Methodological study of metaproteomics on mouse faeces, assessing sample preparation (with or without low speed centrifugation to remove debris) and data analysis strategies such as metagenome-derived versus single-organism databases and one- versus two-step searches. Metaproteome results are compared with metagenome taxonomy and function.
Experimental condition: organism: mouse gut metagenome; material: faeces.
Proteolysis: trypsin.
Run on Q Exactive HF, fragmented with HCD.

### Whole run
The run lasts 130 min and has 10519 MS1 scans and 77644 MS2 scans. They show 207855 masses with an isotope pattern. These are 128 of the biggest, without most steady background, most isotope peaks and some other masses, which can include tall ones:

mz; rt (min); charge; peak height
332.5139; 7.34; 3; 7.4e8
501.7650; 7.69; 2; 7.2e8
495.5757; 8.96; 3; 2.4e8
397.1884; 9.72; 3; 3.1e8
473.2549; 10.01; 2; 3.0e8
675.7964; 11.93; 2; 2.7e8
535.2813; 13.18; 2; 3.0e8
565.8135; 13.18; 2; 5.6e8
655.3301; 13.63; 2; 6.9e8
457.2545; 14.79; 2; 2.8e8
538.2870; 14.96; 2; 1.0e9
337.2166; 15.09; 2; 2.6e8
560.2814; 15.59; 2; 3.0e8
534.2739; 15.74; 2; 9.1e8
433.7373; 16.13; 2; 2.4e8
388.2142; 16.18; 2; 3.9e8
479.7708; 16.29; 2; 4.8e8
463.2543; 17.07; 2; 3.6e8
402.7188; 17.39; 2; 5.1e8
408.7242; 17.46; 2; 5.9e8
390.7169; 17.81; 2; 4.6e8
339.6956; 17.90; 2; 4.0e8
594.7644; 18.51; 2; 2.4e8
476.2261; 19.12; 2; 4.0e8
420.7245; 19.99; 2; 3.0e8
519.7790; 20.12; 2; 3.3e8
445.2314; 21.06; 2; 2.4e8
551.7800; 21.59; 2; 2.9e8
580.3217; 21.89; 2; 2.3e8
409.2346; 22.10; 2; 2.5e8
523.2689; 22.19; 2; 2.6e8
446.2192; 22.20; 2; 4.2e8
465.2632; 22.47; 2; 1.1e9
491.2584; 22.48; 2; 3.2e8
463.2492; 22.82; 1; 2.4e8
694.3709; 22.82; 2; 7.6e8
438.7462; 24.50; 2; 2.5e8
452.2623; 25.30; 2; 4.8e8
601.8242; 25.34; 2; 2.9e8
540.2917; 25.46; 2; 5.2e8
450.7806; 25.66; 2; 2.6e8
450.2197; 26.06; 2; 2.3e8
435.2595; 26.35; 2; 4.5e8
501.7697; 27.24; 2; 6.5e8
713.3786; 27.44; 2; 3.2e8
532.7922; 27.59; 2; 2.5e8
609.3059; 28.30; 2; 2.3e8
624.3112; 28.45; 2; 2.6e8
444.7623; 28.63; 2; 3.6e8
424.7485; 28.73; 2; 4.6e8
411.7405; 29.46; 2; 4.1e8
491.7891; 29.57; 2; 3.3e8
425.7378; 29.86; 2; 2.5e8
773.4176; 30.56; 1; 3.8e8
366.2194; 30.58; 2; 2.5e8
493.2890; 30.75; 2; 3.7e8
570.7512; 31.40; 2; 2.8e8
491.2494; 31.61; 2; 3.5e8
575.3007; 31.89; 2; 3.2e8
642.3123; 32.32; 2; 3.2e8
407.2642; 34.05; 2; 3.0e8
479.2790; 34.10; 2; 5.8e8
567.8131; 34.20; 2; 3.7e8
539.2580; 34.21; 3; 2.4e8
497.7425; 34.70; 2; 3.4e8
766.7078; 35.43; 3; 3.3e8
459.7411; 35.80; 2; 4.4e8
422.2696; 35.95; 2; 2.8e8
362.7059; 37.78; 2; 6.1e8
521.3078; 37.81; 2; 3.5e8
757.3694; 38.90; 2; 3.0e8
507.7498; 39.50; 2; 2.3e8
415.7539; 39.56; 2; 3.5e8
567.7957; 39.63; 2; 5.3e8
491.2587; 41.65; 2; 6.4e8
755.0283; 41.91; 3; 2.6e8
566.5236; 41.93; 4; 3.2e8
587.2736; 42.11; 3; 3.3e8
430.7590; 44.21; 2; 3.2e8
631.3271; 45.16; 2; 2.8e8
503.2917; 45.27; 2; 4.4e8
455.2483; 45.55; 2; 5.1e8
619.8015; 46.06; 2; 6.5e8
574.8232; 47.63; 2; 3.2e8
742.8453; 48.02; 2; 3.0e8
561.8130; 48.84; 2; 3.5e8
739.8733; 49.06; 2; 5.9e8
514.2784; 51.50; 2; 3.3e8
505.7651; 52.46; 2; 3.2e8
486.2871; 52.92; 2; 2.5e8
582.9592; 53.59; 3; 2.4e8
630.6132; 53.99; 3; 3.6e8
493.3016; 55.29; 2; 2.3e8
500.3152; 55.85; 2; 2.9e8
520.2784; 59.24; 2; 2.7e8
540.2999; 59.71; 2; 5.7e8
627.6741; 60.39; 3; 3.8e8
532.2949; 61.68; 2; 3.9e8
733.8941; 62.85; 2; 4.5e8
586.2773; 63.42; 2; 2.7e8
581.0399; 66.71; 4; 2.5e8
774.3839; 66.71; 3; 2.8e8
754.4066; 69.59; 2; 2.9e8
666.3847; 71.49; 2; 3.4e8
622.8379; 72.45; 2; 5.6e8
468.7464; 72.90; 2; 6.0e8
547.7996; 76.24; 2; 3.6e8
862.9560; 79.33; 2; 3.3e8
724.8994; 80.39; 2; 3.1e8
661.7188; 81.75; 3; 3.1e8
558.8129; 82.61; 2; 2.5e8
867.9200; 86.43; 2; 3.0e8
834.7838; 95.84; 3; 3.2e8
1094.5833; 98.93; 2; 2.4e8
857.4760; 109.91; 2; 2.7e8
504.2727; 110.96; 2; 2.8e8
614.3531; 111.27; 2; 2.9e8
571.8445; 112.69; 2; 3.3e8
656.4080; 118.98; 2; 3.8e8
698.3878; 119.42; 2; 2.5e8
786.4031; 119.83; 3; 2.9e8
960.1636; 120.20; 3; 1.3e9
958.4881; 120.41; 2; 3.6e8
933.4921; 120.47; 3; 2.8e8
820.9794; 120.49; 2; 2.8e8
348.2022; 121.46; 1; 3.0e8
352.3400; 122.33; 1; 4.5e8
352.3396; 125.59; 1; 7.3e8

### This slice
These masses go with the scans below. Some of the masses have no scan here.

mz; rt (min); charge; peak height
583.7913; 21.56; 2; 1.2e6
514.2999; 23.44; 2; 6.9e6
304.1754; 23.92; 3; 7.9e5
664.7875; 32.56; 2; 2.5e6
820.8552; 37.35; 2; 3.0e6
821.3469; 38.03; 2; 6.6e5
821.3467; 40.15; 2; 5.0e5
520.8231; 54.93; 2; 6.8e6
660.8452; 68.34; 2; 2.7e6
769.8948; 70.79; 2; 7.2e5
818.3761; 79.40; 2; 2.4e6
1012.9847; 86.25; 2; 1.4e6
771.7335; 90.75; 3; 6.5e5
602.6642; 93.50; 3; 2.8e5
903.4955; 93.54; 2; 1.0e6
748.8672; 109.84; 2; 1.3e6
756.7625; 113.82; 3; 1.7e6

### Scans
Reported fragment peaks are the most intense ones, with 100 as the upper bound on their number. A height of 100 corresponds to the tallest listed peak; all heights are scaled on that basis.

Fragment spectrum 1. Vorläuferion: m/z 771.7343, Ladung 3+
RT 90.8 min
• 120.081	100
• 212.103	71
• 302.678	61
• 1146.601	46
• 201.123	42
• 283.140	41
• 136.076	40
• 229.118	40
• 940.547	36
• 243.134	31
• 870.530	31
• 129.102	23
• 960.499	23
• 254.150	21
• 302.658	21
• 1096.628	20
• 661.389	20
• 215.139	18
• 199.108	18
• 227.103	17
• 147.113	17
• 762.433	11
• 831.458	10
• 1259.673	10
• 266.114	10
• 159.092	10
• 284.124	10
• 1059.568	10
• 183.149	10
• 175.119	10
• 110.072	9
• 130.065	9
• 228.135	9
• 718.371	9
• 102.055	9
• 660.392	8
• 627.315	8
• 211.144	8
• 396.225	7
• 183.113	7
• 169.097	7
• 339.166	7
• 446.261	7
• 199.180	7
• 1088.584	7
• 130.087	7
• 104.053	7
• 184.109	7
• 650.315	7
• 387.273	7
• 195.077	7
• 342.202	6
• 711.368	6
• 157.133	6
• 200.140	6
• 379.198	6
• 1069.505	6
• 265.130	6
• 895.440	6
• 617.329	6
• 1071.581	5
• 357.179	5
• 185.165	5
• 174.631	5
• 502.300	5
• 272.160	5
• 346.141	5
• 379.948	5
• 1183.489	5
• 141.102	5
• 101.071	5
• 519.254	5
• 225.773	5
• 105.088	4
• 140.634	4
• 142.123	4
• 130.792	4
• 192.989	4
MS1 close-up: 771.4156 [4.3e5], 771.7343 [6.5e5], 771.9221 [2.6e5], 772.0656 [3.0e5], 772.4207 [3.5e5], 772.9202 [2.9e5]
Best match: LPEGMVENQAFPEPIITPTTK isolated at M+1 (strong)
Peaks accounted for: immonium F 120.081, y8 870.530, y1-H2O 129.102, y10 1096.628, y1 147.113, int PEG-H2O 266.114, int PEG 284.124, a2 183.149, immonium E 102.055, y6 660.392, b6 627.315, b2 211.144, y4 446.261, y1-NH3 130.087, immonium M 104.053, b4-H2O 379.198, b10 1069.505, immonium Q 101.071

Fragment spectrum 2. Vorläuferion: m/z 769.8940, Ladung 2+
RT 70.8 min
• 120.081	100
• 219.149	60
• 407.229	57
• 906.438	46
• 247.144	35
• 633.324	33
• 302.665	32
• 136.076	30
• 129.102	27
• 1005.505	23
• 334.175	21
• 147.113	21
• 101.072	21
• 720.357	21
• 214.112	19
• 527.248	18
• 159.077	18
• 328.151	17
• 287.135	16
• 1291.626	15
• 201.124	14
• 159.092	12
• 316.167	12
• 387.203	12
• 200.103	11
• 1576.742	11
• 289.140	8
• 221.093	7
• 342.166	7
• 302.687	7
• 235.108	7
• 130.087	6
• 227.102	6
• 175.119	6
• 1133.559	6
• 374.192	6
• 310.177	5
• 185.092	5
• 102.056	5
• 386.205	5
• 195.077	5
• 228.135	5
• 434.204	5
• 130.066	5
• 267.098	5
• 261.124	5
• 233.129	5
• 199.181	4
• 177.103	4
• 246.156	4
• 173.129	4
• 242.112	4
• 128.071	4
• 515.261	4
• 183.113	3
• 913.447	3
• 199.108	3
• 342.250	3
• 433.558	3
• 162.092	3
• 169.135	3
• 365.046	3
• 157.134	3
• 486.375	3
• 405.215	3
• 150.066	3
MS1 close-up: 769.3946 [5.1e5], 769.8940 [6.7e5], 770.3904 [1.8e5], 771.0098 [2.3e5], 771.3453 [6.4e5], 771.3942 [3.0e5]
Best match: VFSAQVWSPEPYK isolated at M+1 (very strong)
Peaks accounted for: immonium F 120.081, a2 219.149, y3 407.229, y7 906.438, b2 247.144, y5 633.324, immonium Y 136.076, y1-H2O 129.102, y8 1005.505, b3 334.175, y1 147.113, immonium Q 101.072, y6 720.357, int SA 159.077, int SAQ 287.135, y11 1291.626, immonium W 159.092, b3-H2O 316.167, b4-H2O 387.203, int AQ 200.103, int FS 235.108, y1-NH3 130.087, int PE 227.102, y9 1133.559, y2 310.177, int SP 185.092, immonium E 102.056, int SAQV 386.205, int QV 228.135, int FSAQ 434.204, int PY 261.124, int PY-CO 233.129, b5-H2O 515.261, int PE-CO 199.108, b4 405.215

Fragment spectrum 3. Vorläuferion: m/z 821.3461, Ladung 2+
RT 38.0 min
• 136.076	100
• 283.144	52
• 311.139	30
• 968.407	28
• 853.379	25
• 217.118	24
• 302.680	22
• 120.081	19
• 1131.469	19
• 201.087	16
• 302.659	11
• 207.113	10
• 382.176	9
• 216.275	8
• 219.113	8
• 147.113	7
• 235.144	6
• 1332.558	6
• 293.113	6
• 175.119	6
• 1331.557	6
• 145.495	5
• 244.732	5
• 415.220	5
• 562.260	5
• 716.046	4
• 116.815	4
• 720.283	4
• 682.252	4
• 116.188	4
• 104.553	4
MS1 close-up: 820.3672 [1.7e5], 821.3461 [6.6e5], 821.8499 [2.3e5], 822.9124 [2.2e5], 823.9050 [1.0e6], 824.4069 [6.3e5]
Best match: YFAEYN(deam)GAYNGSER (very strong)
Peaks accounted for: immonium Y 136.076, a2 283.144, b2 311.139, y9 968.407, y8 853.379, immonium F 120.081, y10 1131.469, int AE 201.087, b3 382.176, int FA 219.113, y12 M+1 1332.558, int EY 293.113, y1 175.119, y12 1331.557, y5 562.260

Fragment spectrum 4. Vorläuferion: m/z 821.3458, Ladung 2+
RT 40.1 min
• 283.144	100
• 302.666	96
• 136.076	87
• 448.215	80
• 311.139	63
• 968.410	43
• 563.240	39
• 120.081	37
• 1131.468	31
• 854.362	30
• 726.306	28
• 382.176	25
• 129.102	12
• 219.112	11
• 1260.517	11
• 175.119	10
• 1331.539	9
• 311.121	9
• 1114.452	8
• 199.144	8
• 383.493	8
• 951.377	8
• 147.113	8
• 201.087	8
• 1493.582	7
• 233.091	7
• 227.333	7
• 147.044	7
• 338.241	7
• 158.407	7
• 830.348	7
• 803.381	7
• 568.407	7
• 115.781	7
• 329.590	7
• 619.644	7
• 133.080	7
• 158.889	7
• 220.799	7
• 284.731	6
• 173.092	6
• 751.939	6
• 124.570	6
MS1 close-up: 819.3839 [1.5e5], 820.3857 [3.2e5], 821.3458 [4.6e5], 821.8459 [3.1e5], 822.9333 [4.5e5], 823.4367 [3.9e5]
Same precursor as scan 3, but 2 min later. A modification may sit on another residue here, which would move the fragments between the two sites. Recurring here: scan 3's b2, b3, y1, y9, y10 and y12.
Best match: YFAEYNGAYN(deam)GSER (very strong)
Peaks accounted for: a2 283.144, immonium Y 136.076, y4 448.215, b2 311.139, y9 968.410, y5 563.240, immonium F 120.081, y10 1131.468, y8 854.362, y6 726.306, b3 382.176, int FA 219.112, y11 1260.517, y1 175.119, y12 1331.539, y10-NH3 1114.452, y9-NH3 951.377, int AE 201.087, int AE-CO 173.092

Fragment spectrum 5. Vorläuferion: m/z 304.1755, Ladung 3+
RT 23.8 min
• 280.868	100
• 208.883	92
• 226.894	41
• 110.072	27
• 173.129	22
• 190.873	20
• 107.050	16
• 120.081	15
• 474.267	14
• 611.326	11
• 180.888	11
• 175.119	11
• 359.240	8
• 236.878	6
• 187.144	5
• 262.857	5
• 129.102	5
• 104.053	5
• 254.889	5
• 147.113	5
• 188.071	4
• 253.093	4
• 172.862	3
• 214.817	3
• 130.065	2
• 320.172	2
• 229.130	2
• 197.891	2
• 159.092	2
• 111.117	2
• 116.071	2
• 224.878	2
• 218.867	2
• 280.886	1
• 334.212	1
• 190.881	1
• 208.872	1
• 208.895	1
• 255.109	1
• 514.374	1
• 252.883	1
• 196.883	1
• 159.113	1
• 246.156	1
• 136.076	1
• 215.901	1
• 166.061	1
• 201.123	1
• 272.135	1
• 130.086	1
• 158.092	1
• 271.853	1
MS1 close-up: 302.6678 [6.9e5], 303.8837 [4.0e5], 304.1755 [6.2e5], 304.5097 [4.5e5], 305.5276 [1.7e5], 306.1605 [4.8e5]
Best match: no reliable match

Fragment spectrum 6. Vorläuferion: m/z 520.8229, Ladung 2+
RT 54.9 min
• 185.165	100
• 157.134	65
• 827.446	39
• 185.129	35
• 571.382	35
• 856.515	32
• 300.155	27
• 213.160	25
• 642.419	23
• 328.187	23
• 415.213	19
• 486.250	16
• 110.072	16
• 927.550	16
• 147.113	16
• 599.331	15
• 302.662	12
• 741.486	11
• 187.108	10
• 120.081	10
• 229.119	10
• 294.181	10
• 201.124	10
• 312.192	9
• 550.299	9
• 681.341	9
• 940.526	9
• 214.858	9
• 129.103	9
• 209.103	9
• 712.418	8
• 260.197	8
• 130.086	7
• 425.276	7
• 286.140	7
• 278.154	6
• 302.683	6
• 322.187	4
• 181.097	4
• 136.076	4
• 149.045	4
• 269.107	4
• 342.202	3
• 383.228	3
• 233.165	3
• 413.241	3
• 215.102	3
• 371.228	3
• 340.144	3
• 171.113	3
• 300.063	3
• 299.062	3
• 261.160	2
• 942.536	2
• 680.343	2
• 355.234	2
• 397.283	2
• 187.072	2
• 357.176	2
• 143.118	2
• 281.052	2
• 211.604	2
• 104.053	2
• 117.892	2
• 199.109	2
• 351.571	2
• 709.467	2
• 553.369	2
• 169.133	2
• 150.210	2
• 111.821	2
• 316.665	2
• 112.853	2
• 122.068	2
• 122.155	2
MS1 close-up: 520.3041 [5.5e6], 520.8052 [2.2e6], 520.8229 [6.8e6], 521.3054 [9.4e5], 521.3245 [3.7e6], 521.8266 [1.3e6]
Best match: LADVAPTILK (very strong)
Peaks accounted for: a2 157.134, b2 185.129, y5 571.382, y8 856.515, b3 300.155, y6 642.419, y9 927.550, y1 147.113, y7 741.486, int PTI-H2O 294.181, int PTI 312.192, y1-H2O 129.103, y2 260.197, y1-NH3 130.086, int PTIL 425.276, int ADV 286.140, int APTI 383.228, int ADVA 357.176, y5-H2O 553.369

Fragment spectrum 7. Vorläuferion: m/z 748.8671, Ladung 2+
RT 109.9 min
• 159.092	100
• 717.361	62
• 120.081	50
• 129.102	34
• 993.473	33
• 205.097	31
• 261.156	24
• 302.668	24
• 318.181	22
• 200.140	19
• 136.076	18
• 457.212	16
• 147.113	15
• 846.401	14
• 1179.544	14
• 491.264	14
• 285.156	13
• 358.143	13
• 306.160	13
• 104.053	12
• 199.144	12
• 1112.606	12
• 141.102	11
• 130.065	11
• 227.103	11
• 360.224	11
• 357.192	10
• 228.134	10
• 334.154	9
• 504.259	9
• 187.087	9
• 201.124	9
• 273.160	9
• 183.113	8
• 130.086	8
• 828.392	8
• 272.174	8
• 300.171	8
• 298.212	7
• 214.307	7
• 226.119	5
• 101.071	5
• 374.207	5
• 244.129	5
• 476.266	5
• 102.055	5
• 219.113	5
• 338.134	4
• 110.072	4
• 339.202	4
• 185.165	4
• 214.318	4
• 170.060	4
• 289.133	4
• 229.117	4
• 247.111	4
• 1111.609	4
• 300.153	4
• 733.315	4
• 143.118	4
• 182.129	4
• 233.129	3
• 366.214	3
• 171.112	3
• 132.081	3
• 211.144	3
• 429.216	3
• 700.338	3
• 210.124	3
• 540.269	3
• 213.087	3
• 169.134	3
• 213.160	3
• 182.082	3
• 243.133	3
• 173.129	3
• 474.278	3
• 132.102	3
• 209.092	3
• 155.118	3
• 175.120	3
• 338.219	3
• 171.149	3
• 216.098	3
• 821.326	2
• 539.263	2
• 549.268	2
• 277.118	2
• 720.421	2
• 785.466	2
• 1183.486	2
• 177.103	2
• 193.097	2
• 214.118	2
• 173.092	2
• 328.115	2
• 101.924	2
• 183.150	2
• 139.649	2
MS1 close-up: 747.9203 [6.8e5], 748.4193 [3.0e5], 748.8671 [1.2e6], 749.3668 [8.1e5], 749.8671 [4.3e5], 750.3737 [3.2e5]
Best match: FGLWFEPEMVNK (very strong)
Peaks accounted for: immonium W 159.092, y6 717.361, immonium F 120.081, y1-H2O 129.102, y8 993.473, b2 205.097, y2 261.156, b3 318.181, int PEMV 457.212, y1 147.113, y7 846.401, y9 1179.544, y4 491.264, int PEM 358.143, int WF-CO 306.160, immonium M 104.053, int EP 227.103, y3 360.224, int GLW 357.192, int WF 334.154, b4 504.259, b2-H2O 187.087, y1-NH3 130.086, y7-H2O 828.392, b3-H2O 300.171, y2-NH3 244.129, a4 476.266, immonium E 102.055, int GL-CO 143.118, int GL 171.112, y6-NH3 700.338, int EP-H2O 209.092, int FE 277.118, a2 177.103, int VN 214.118

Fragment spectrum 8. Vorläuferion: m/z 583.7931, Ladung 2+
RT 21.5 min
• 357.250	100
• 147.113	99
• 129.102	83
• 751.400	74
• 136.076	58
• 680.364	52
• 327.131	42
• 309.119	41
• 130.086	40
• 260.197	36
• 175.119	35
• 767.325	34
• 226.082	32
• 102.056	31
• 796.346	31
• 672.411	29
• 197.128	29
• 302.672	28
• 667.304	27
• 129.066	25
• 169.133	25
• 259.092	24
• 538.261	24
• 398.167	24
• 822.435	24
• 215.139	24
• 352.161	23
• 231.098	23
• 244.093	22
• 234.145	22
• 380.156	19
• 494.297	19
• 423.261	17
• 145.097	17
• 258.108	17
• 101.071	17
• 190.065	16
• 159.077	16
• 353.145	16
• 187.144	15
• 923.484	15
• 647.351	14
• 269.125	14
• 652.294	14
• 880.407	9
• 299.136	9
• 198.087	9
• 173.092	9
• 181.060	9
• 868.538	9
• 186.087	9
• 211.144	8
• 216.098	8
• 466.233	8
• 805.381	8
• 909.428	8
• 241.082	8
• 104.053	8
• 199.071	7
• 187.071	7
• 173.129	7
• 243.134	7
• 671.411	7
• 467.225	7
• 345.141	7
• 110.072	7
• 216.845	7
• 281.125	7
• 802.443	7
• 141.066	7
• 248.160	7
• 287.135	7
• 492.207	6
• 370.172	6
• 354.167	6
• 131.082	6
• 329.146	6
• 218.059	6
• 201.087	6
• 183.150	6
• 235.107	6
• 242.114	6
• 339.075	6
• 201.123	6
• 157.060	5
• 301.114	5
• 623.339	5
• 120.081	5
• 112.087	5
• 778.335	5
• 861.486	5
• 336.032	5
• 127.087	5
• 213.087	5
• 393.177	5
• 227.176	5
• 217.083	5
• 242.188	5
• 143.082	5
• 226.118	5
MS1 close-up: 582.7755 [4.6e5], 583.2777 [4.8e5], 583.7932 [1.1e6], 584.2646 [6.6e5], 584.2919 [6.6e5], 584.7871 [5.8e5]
Best match: ENTAAGEAYLK (strong)
Peaks accounted for: y1 147.113, y1-H2O 129.102, y7 751.400, immonium Y 136.076, y6 680.364, b3-H2O 327.131, y1-NH3 130.086, y2 260.197, b2-H2O 226.082, a1 102.056, b4-H2O 398.167, y8 822.435, b2 244.093, y4 494.297, y3 423.261, int AGE 258.108, y9 923.484, int NTA-H2O 269.125, a2 216.098, b3 345.141, int NTA 287.135, int AAGE 329.146, y5 623.339, y2-H2O 242.188

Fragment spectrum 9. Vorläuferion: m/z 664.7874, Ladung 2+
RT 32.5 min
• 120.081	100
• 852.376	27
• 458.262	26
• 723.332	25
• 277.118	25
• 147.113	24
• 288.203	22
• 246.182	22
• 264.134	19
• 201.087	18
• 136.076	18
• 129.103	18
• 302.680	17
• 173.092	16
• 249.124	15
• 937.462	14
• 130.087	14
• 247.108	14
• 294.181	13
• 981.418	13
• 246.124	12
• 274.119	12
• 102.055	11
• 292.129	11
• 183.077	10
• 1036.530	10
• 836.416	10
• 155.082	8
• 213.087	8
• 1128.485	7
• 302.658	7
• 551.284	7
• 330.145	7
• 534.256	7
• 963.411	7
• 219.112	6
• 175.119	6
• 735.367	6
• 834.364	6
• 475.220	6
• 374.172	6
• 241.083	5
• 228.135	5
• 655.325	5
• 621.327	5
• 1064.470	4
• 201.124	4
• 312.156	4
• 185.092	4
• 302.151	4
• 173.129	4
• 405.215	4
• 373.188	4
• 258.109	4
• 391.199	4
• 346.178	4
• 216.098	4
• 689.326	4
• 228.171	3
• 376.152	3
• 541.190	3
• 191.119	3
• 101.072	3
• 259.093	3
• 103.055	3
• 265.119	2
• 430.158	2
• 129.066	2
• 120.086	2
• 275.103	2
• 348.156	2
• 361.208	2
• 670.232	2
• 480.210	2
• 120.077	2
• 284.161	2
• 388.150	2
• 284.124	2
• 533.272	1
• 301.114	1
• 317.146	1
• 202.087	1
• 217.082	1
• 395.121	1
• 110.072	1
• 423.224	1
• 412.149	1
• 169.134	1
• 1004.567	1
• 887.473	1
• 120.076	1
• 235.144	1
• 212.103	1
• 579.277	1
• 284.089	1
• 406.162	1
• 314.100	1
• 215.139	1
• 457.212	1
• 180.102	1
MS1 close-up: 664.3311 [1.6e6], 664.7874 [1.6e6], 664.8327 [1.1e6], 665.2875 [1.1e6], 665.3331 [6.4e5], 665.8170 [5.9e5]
Best match: EAFEEGDQEFK (very strong)
Peaks accounted for: immonium F 120.081, y7 852.376, y6 723.332, int FE 277.118, y1 147.113, b2 201.087, y1-H2O 129.103, a2 173.092, int FE-CO 249.124, y1-NH3 130.087, y2 294.181, y8 981.418, a1 102.055, b2-H2O 183.077, y9 1128.485, y4 551.284, b3-H2O 330.145, y4-NH3 534.256, y8-H2O 963.411, int AF 219.112, y7-H2O 834.364, int EE-H2O 241.083, y3-H2O 405.215, int QE 258.109, int AF-CO 191.119, immonium Q 101.072, int EE 259.093, int EGDQ 430.158, b3 348.156, int FEE-H2O 388.150, y4-H2O 533.272, int GDQ 301.114, y3 423.224, int FEE 406.162

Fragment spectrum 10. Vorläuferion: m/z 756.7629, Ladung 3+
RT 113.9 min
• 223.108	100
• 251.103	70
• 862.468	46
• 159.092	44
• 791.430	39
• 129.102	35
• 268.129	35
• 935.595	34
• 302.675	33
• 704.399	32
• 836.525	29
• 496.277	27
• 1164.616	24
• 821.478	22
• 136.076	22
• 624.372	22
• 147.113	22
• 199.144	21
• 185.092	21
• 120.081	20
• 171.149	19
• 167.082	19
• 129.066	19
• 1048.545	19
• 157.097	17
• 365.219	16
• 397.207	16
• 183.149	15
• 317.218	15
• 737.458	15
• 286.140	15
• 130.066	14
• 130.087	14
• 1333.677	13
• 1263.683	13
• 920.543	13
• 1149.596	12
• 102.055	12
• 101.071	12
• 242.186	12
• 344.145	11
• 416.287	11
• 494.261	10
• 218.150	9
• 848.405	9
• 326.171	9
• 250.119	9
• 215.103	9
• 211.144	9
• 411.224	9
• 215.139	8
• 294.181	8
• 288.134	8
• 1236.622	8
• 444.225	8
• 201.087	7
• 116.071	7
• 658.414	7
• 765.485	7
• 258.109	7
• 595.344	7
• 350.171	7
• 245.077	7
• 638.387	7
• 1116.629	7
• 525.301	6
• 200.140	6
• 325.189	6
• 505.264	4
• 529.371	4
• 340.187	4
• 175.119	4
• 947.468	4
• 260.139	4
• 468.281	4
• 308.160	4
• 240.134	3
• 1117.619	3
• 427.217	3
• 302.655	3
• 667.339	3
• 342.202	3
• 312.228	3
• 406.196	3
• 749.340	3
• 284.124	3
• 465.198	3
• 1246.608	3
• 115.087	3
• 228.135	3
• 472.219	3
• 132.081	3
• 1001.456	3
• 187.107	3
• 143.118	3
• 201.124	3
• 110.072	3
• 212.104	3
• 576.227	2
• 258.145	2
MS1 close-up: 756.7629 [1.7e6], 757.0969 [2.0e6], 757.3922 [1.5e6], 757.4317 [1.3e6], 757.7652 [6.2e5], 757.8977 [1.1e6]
Best match: VVLKPIDAVPSTWASPLEAFK (very strong)
Peaks accounted for: y8 862.468, immonium W 159.092, y7 791.430, y1-H2O 129.102, b9 935.595, y6 704.399, b8 836.525, int PIDAV 496.277, y1 147.113, b2 199.144, immonium F 120.081, a2 171.149, y9 1048.545, y3 365.219, int PIDA 397.207, b6-NH3++ 317.218, int DAV 286.140, y1-NH3 130.087, y12 1333.677, y10 1149.596, immonium E 102.055, y4 494.261, int PID 326.171, int PLEA 411.224, y2 294.181, y11 1236.622, b7 765.485, int PLE 340.187, int SPLE 427.217, y12++ 667.339, b3 312.228, int PSTW 472.219

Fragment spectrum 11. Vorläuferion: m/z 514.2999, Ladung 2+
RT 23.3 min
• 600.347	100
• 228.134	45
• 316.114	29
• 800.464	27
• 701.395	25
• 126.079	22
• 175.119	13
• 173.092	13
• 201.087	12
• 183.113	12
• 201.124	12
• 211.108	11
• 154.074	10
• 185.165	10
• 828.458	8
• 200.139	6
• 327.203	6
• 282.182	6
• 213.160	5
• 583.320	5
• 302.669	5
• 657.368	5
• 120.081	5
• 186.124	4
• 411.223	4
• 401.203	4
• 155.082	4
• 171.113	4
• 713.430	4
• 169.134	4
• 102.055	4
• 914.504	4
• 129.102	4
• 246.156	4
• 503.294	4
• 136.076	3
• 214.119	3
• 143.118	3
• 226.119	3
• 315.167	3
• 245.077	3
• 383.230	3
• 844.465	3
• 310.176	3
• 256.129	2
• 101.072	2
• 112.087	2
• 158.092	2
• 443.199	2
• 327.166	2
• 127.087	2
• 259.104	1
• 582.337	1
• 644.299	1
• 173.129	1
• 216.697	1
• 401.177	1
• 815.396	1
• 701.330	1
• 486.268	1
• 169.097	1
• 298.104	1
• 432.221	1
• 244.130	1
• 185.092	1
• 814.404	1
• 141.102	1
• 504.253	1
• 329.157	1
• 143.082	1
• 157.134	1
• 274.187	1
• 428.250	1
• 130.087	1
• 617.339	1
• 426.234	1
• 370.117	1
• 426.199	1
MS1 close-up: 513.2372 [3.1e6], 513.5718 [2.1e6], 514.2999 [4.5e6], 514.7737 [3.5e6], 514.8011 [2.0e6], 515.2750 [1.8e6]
Best match: LNVTPQTVR (very strong)
Peaks accounted for: y5 600.347, b2 228.134, y7 800.464, y6 701.395, y1 175.119, int VT-H2O 183.113, int VT 201.124, b2-NH3 211.108, a2 200.139, b3 327.203, y5-NH3 583.320, int NV-CO 186.124, b4-NH3 411.223, y8 914.504, y4 503.294, int NV 214.119, int PQ 226.119, int NVT 315.167, b3-NH3 310.176, immonium Q 101.072, immonium R-NH3 112.087, y1-NH3 158.092, int TPQ 327.166, y5-H2O 582.337, int VT-CO 173.129, y4-NH3 486.268, y2 274.187, b4 428.250, int VTPQ 426.234

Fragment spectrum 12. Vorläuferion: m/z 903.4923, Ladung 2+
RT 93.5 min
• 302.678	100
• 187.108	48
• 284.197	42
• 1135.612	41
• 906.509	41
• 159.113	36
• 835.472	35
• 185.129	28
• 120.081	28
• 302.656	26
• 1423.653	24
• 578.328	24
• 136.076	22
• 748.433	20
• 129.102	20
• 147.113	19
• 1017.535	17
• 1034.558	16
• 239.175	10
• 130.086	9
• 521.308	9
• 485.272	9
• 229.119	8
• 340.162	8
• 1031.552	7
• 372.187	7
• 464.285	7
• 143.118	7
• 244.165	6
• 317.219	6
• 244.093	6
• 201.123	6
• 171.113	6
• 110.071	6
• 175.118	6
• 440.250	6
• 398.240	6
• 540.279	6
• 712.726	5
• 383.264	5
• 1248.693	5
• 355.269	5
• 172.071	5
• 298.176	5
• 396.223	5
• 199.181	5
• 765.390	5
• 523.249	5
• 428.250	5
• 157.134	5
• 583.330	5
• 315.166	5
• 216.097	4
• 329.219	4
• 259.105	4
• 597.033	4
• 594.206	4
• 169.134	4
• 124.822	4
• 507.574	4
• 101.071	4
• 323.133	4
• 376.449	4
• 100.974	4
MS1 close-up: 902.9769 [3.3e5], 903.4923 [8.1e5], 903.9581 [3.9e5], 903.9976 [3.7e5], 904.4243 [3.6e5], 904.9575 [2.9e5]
Best match: SVLGSNLTQASGLGGFGIK (very strong)
Peaks accounted for: b2 187.108, y12 1135.612, y10 906.509, a2 159.113, y9 835.472, immonium F 120.081, y6 578.328, y8 748.433, y1-H2O 129.102, y1 147.113, y11-NH3 1017.535, y11 1034.558, y1-NH3 130.086, y5 521.308, int LGSN 372.187, y4 464.285, int LG-CO 143.118, y3 317.219, int LG 171.113, b6-H2O 540.279, y13 1248.693, int SNL 315.166, int ASG 216.097, int GSN 259.105, immonium Q 101.071

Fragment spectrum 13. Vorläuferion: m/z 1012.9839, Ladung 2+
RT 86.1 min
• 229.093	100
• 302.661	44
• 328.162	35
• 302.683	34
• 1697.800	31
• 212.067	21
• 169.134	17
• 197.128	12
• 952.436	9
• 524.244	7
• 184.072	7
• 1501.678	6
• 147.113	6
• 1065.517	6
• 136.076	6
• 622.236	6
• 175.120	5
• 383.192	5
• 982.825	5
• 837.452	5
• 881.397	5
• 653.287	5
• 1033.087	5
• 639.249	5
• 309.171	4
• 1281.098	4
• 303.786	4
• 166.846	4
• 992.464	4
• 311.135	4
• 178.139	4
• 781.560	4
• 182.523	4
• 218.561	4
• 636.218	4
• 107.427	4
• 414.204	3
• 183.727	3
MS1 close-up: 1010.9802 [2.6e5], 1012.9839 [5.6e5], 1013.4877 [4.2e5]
Best match: NNVPVGESYIAEVEGYER (very strong)
Peaks accounted for: b2 229.093, b3 328.162, y15 1697.800, b2-NH3 212.067, int VP-CO 169.134, int VP 197.128, y8 952.436, y4 524.244, y13 1501.678, y9 1065.517, immonium Y 136.076, y1 175.120, int PVGE 383.192, y7 881.397, y5 653.287, b3-NH3 311.135

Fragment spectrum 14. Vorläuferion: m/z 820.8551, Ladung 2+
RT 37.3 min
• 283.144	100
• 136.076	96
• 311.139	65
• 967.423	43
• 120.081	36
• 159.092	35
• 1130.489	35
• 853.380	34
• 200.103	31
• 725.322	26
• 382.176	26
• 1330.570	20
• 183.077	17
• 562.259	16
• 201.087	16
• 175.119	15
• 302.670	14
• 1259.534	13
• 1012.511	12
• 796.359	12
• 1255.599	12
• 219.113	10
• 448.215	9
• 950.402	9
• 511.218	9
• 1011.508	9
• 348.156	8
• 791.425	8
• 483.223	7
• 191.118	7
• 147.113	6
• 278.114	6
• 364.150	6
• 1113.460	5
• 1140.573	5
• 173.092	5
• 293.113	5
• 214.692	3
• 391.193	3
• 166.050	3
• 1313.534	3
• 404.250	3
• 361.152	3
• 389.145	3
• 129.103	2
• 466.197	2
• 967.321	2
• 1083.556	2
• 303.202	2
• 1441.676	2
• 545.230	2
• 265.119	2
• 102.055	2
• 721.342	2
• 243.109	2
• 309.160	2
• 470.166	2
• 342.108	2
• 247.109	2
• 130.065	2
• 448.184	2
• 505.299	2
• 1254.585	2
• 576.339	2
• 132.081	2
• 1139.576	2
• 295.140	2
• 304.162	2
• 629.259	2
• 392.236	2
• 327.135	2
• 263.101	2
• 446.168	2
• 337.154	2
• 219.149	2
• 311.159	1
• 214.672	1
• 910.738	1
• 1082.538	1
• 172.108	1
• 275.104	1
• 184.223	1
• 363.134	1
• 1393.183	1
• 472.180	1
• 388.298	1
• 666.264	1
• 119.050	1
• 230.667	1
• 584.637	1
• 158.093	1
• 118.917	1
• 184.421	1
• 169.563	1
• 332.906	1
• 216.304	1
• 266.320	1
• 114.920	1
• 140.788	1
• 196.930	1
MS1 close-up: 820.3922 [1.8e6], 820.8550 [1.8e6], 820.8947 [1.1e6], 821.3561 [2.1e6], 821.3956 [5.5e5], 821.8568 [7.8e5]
Against scan 4, the neutral mass is about 0.98 Da lighter. Recurring here: that scan's b2, b3, y1 and y4. Moved by the same mass: scan 4's y5 to 562.259, y6 to 725.322, y8 to 853.380, y9 to 967.423, y10 to 1130.489.
Best match: YFAEYNGAYNGSER (very strong)
Peaks accounted for: a2 283.144, immonium Y 136.076, b2 311.139, y9 967.423, immonium F 120.081, y10 1130.489, y8 853.380, y6 725.322, b3 382.176, y12 1330.570, int AE-H2O 183.077, y5 562.259, int AE 201.087, y1 175.119, y11 1259.534, y7 796.359, int FA 219.113, y4 448.215, y9-NH3 950.402, b4 511.218, int FAE 348.156, a4 483.223, int FA-CO 191.118, int YN 278.114, int AEY 364.150, y10-NH3 1113.460, int AE-CO 173.092, int EY 293.113, y3 391.193, y12-NH3 1313.534, y5-NH3 545.230, int EY-CO 265.119, immonium E 102.055, int NGA 243.109, y2 304.162, int EY-H2O 275.104, y1-NH3 158.093

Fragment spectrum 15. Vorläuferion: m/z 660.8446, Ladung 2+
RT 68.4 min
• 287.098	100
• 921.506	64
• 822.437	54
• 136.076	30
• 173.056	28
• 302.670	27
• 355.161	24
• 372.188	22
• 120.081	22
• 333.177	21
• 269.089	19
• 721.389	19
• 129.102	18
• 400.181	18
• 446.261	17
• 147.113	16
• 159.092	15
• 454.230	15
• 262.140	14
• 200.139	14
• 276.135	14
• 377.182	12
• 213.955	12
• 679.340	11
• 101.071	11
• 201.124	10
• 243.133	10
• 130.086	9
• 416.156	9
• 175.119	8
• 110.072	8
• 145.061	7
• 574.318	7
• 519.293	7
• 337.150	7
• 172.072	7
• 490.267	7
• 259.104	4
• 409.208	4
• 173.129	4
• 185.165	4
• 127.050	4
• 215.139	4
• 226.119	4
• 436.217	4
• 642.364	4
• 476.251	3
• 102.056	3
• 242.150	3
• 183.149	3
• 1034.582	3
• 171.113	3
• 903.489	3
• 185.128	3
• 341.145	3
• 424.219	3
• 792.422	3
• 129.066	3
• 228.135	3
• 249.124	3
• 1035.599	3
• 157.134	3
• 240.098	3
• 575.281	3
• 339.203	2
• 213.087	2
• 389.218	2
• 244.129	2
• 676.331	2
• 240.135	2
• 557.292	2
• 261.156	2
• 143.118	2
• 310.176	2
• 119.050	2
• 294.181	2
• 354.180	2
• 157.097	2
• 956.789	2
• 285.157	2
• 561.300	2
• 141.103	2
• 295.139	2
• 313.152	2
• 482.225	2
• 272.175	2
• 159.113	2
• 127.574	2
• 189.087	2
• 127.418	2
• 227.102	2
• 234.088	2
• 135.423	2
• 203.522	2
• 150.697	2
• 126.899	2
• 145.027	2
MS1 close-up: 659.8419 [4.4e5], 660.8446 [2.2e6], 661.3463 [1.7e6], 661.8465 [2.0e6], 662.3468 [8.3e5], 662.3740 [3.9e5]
Best match: DGNIVTFQLADK (very strong)
Peaks accounted for: b3 287.098, y8 921.506, y7 822.437, b2 173.056, a4 372.188, immonium F 120.081, y3 333.177, b3-H2O 269.089, y6 721.389, y1-H2O 129.102, b4 400.181, y4 446.261, y1 147.113, y2 262.140, int NI-CO 200.139, int FQ 276.135, int TFQ 377.182, immonium Q 101.071, int VT 201.124, y1-NH3 130.086, a2 145.061, y5 574.318, int GN 172.072, int TFQL 490.267, a3 259.104, int VT-CO 173.129, int VTFQ 476.251, int QL 242.150, y9 1034.582, y8-H2O 903.489, int LA 185.128, int NI 228.135, int TF 249.124, int LA-CO 157.134, int FQL 389.218, y2-H2O 244.129, y5-NH3 557.292, int GNI 285.157, b5-NH3 482.225

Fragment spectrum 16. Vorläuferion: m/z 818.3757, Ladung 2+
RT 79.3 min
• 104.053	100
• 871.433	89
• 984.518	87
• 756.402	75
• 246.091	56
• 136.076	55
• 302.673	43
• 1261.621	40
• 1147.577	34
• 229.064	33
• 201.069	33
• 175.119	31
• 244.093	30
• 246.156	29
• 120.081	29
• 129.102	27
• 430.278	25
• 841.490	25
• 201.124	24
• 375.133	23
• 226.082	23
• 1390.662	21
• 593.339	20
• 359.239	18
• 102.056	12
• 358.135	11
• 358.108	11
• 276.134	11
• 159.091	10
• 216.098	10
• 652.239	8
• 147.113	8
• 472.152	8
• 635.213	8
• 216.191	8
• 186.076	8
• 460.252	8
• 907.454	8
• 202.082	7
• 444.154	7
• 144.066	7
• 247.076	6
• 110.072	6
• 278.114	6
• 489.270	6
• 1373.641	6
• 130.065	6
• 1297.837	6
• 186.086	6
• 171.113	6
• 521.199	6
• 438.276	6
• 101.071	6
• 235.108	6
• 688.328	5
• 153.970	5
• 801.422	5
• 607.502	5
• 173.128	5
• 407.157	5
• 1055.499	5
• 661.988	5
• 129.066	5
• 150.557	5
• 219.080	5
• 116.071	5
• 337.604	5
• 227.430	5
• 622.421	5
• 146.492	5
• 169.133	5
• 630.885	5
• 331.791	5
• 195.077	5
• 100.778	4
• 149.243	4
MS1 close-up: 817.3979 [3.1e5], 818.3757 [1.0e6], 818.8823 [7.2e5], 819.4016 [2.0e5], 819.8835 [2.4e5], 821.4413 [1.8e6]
Best match: MNENYLDYYAIAR (very strong)
Peaks accounted for: immonium M 104.053, y7 871.433, y8 984.518, y6 756.402, b2 246.091, immonium Y 136.076, y10 1261.621, y9 1147.577, b2-NH3 229.064, y1 175.119, int NE 244.093, y2 246.156, y4 430.278, b3 375.133, int NE-H2O 226.082, y11 1390.662, y5 593.339, y3 359.239, immonium E 102.056, int NEN 358.135, b3-NH3 358.108, int NE-CO 216.098, b5 652.239, b4-NH3 472.152, b5-NH3 635.213, int NY 278.114, y11-NH3 1373.641, int NENY 521.199, int YA 235.108, int ENY 407.157

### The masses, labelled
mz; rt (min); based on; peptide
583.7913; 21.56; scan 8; ENTAAGEAYLK
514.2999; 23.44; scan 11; LNVTPQTVR
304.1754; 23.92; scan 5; unknown
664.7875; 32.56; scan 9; EAFEEGDQEFK
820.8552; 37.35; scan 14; YFAEYNGAYNGSER
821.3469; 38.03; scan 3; YFAEYN(deam)GAYNGSER
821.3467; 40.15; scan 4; YFAEYNGAYN(deam)GSER
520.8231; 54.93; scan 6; LADVAPTILK
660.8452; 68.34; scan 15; DGNIVTFQLADK
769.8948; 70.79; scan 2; VFSAQVWSPEPYK isolated at M+1
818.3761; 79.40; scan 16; MNENYLDYYAIAR
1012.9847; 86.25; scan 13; NNVPVGESYIAEVEGYER
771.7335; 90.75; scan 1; LPEGMVENQAFPEPIITPTTK isolated at M+1
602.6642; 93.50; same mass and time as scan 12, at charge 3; SVLGSNLTQASGLGGFGIK
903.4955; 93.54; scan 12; SVLGSNLTQASGLGGFGIK
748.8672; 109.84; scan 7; FGLWFEPEMVNK
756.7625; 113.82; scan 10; VVLKPIDAVPSTWASPLEAFK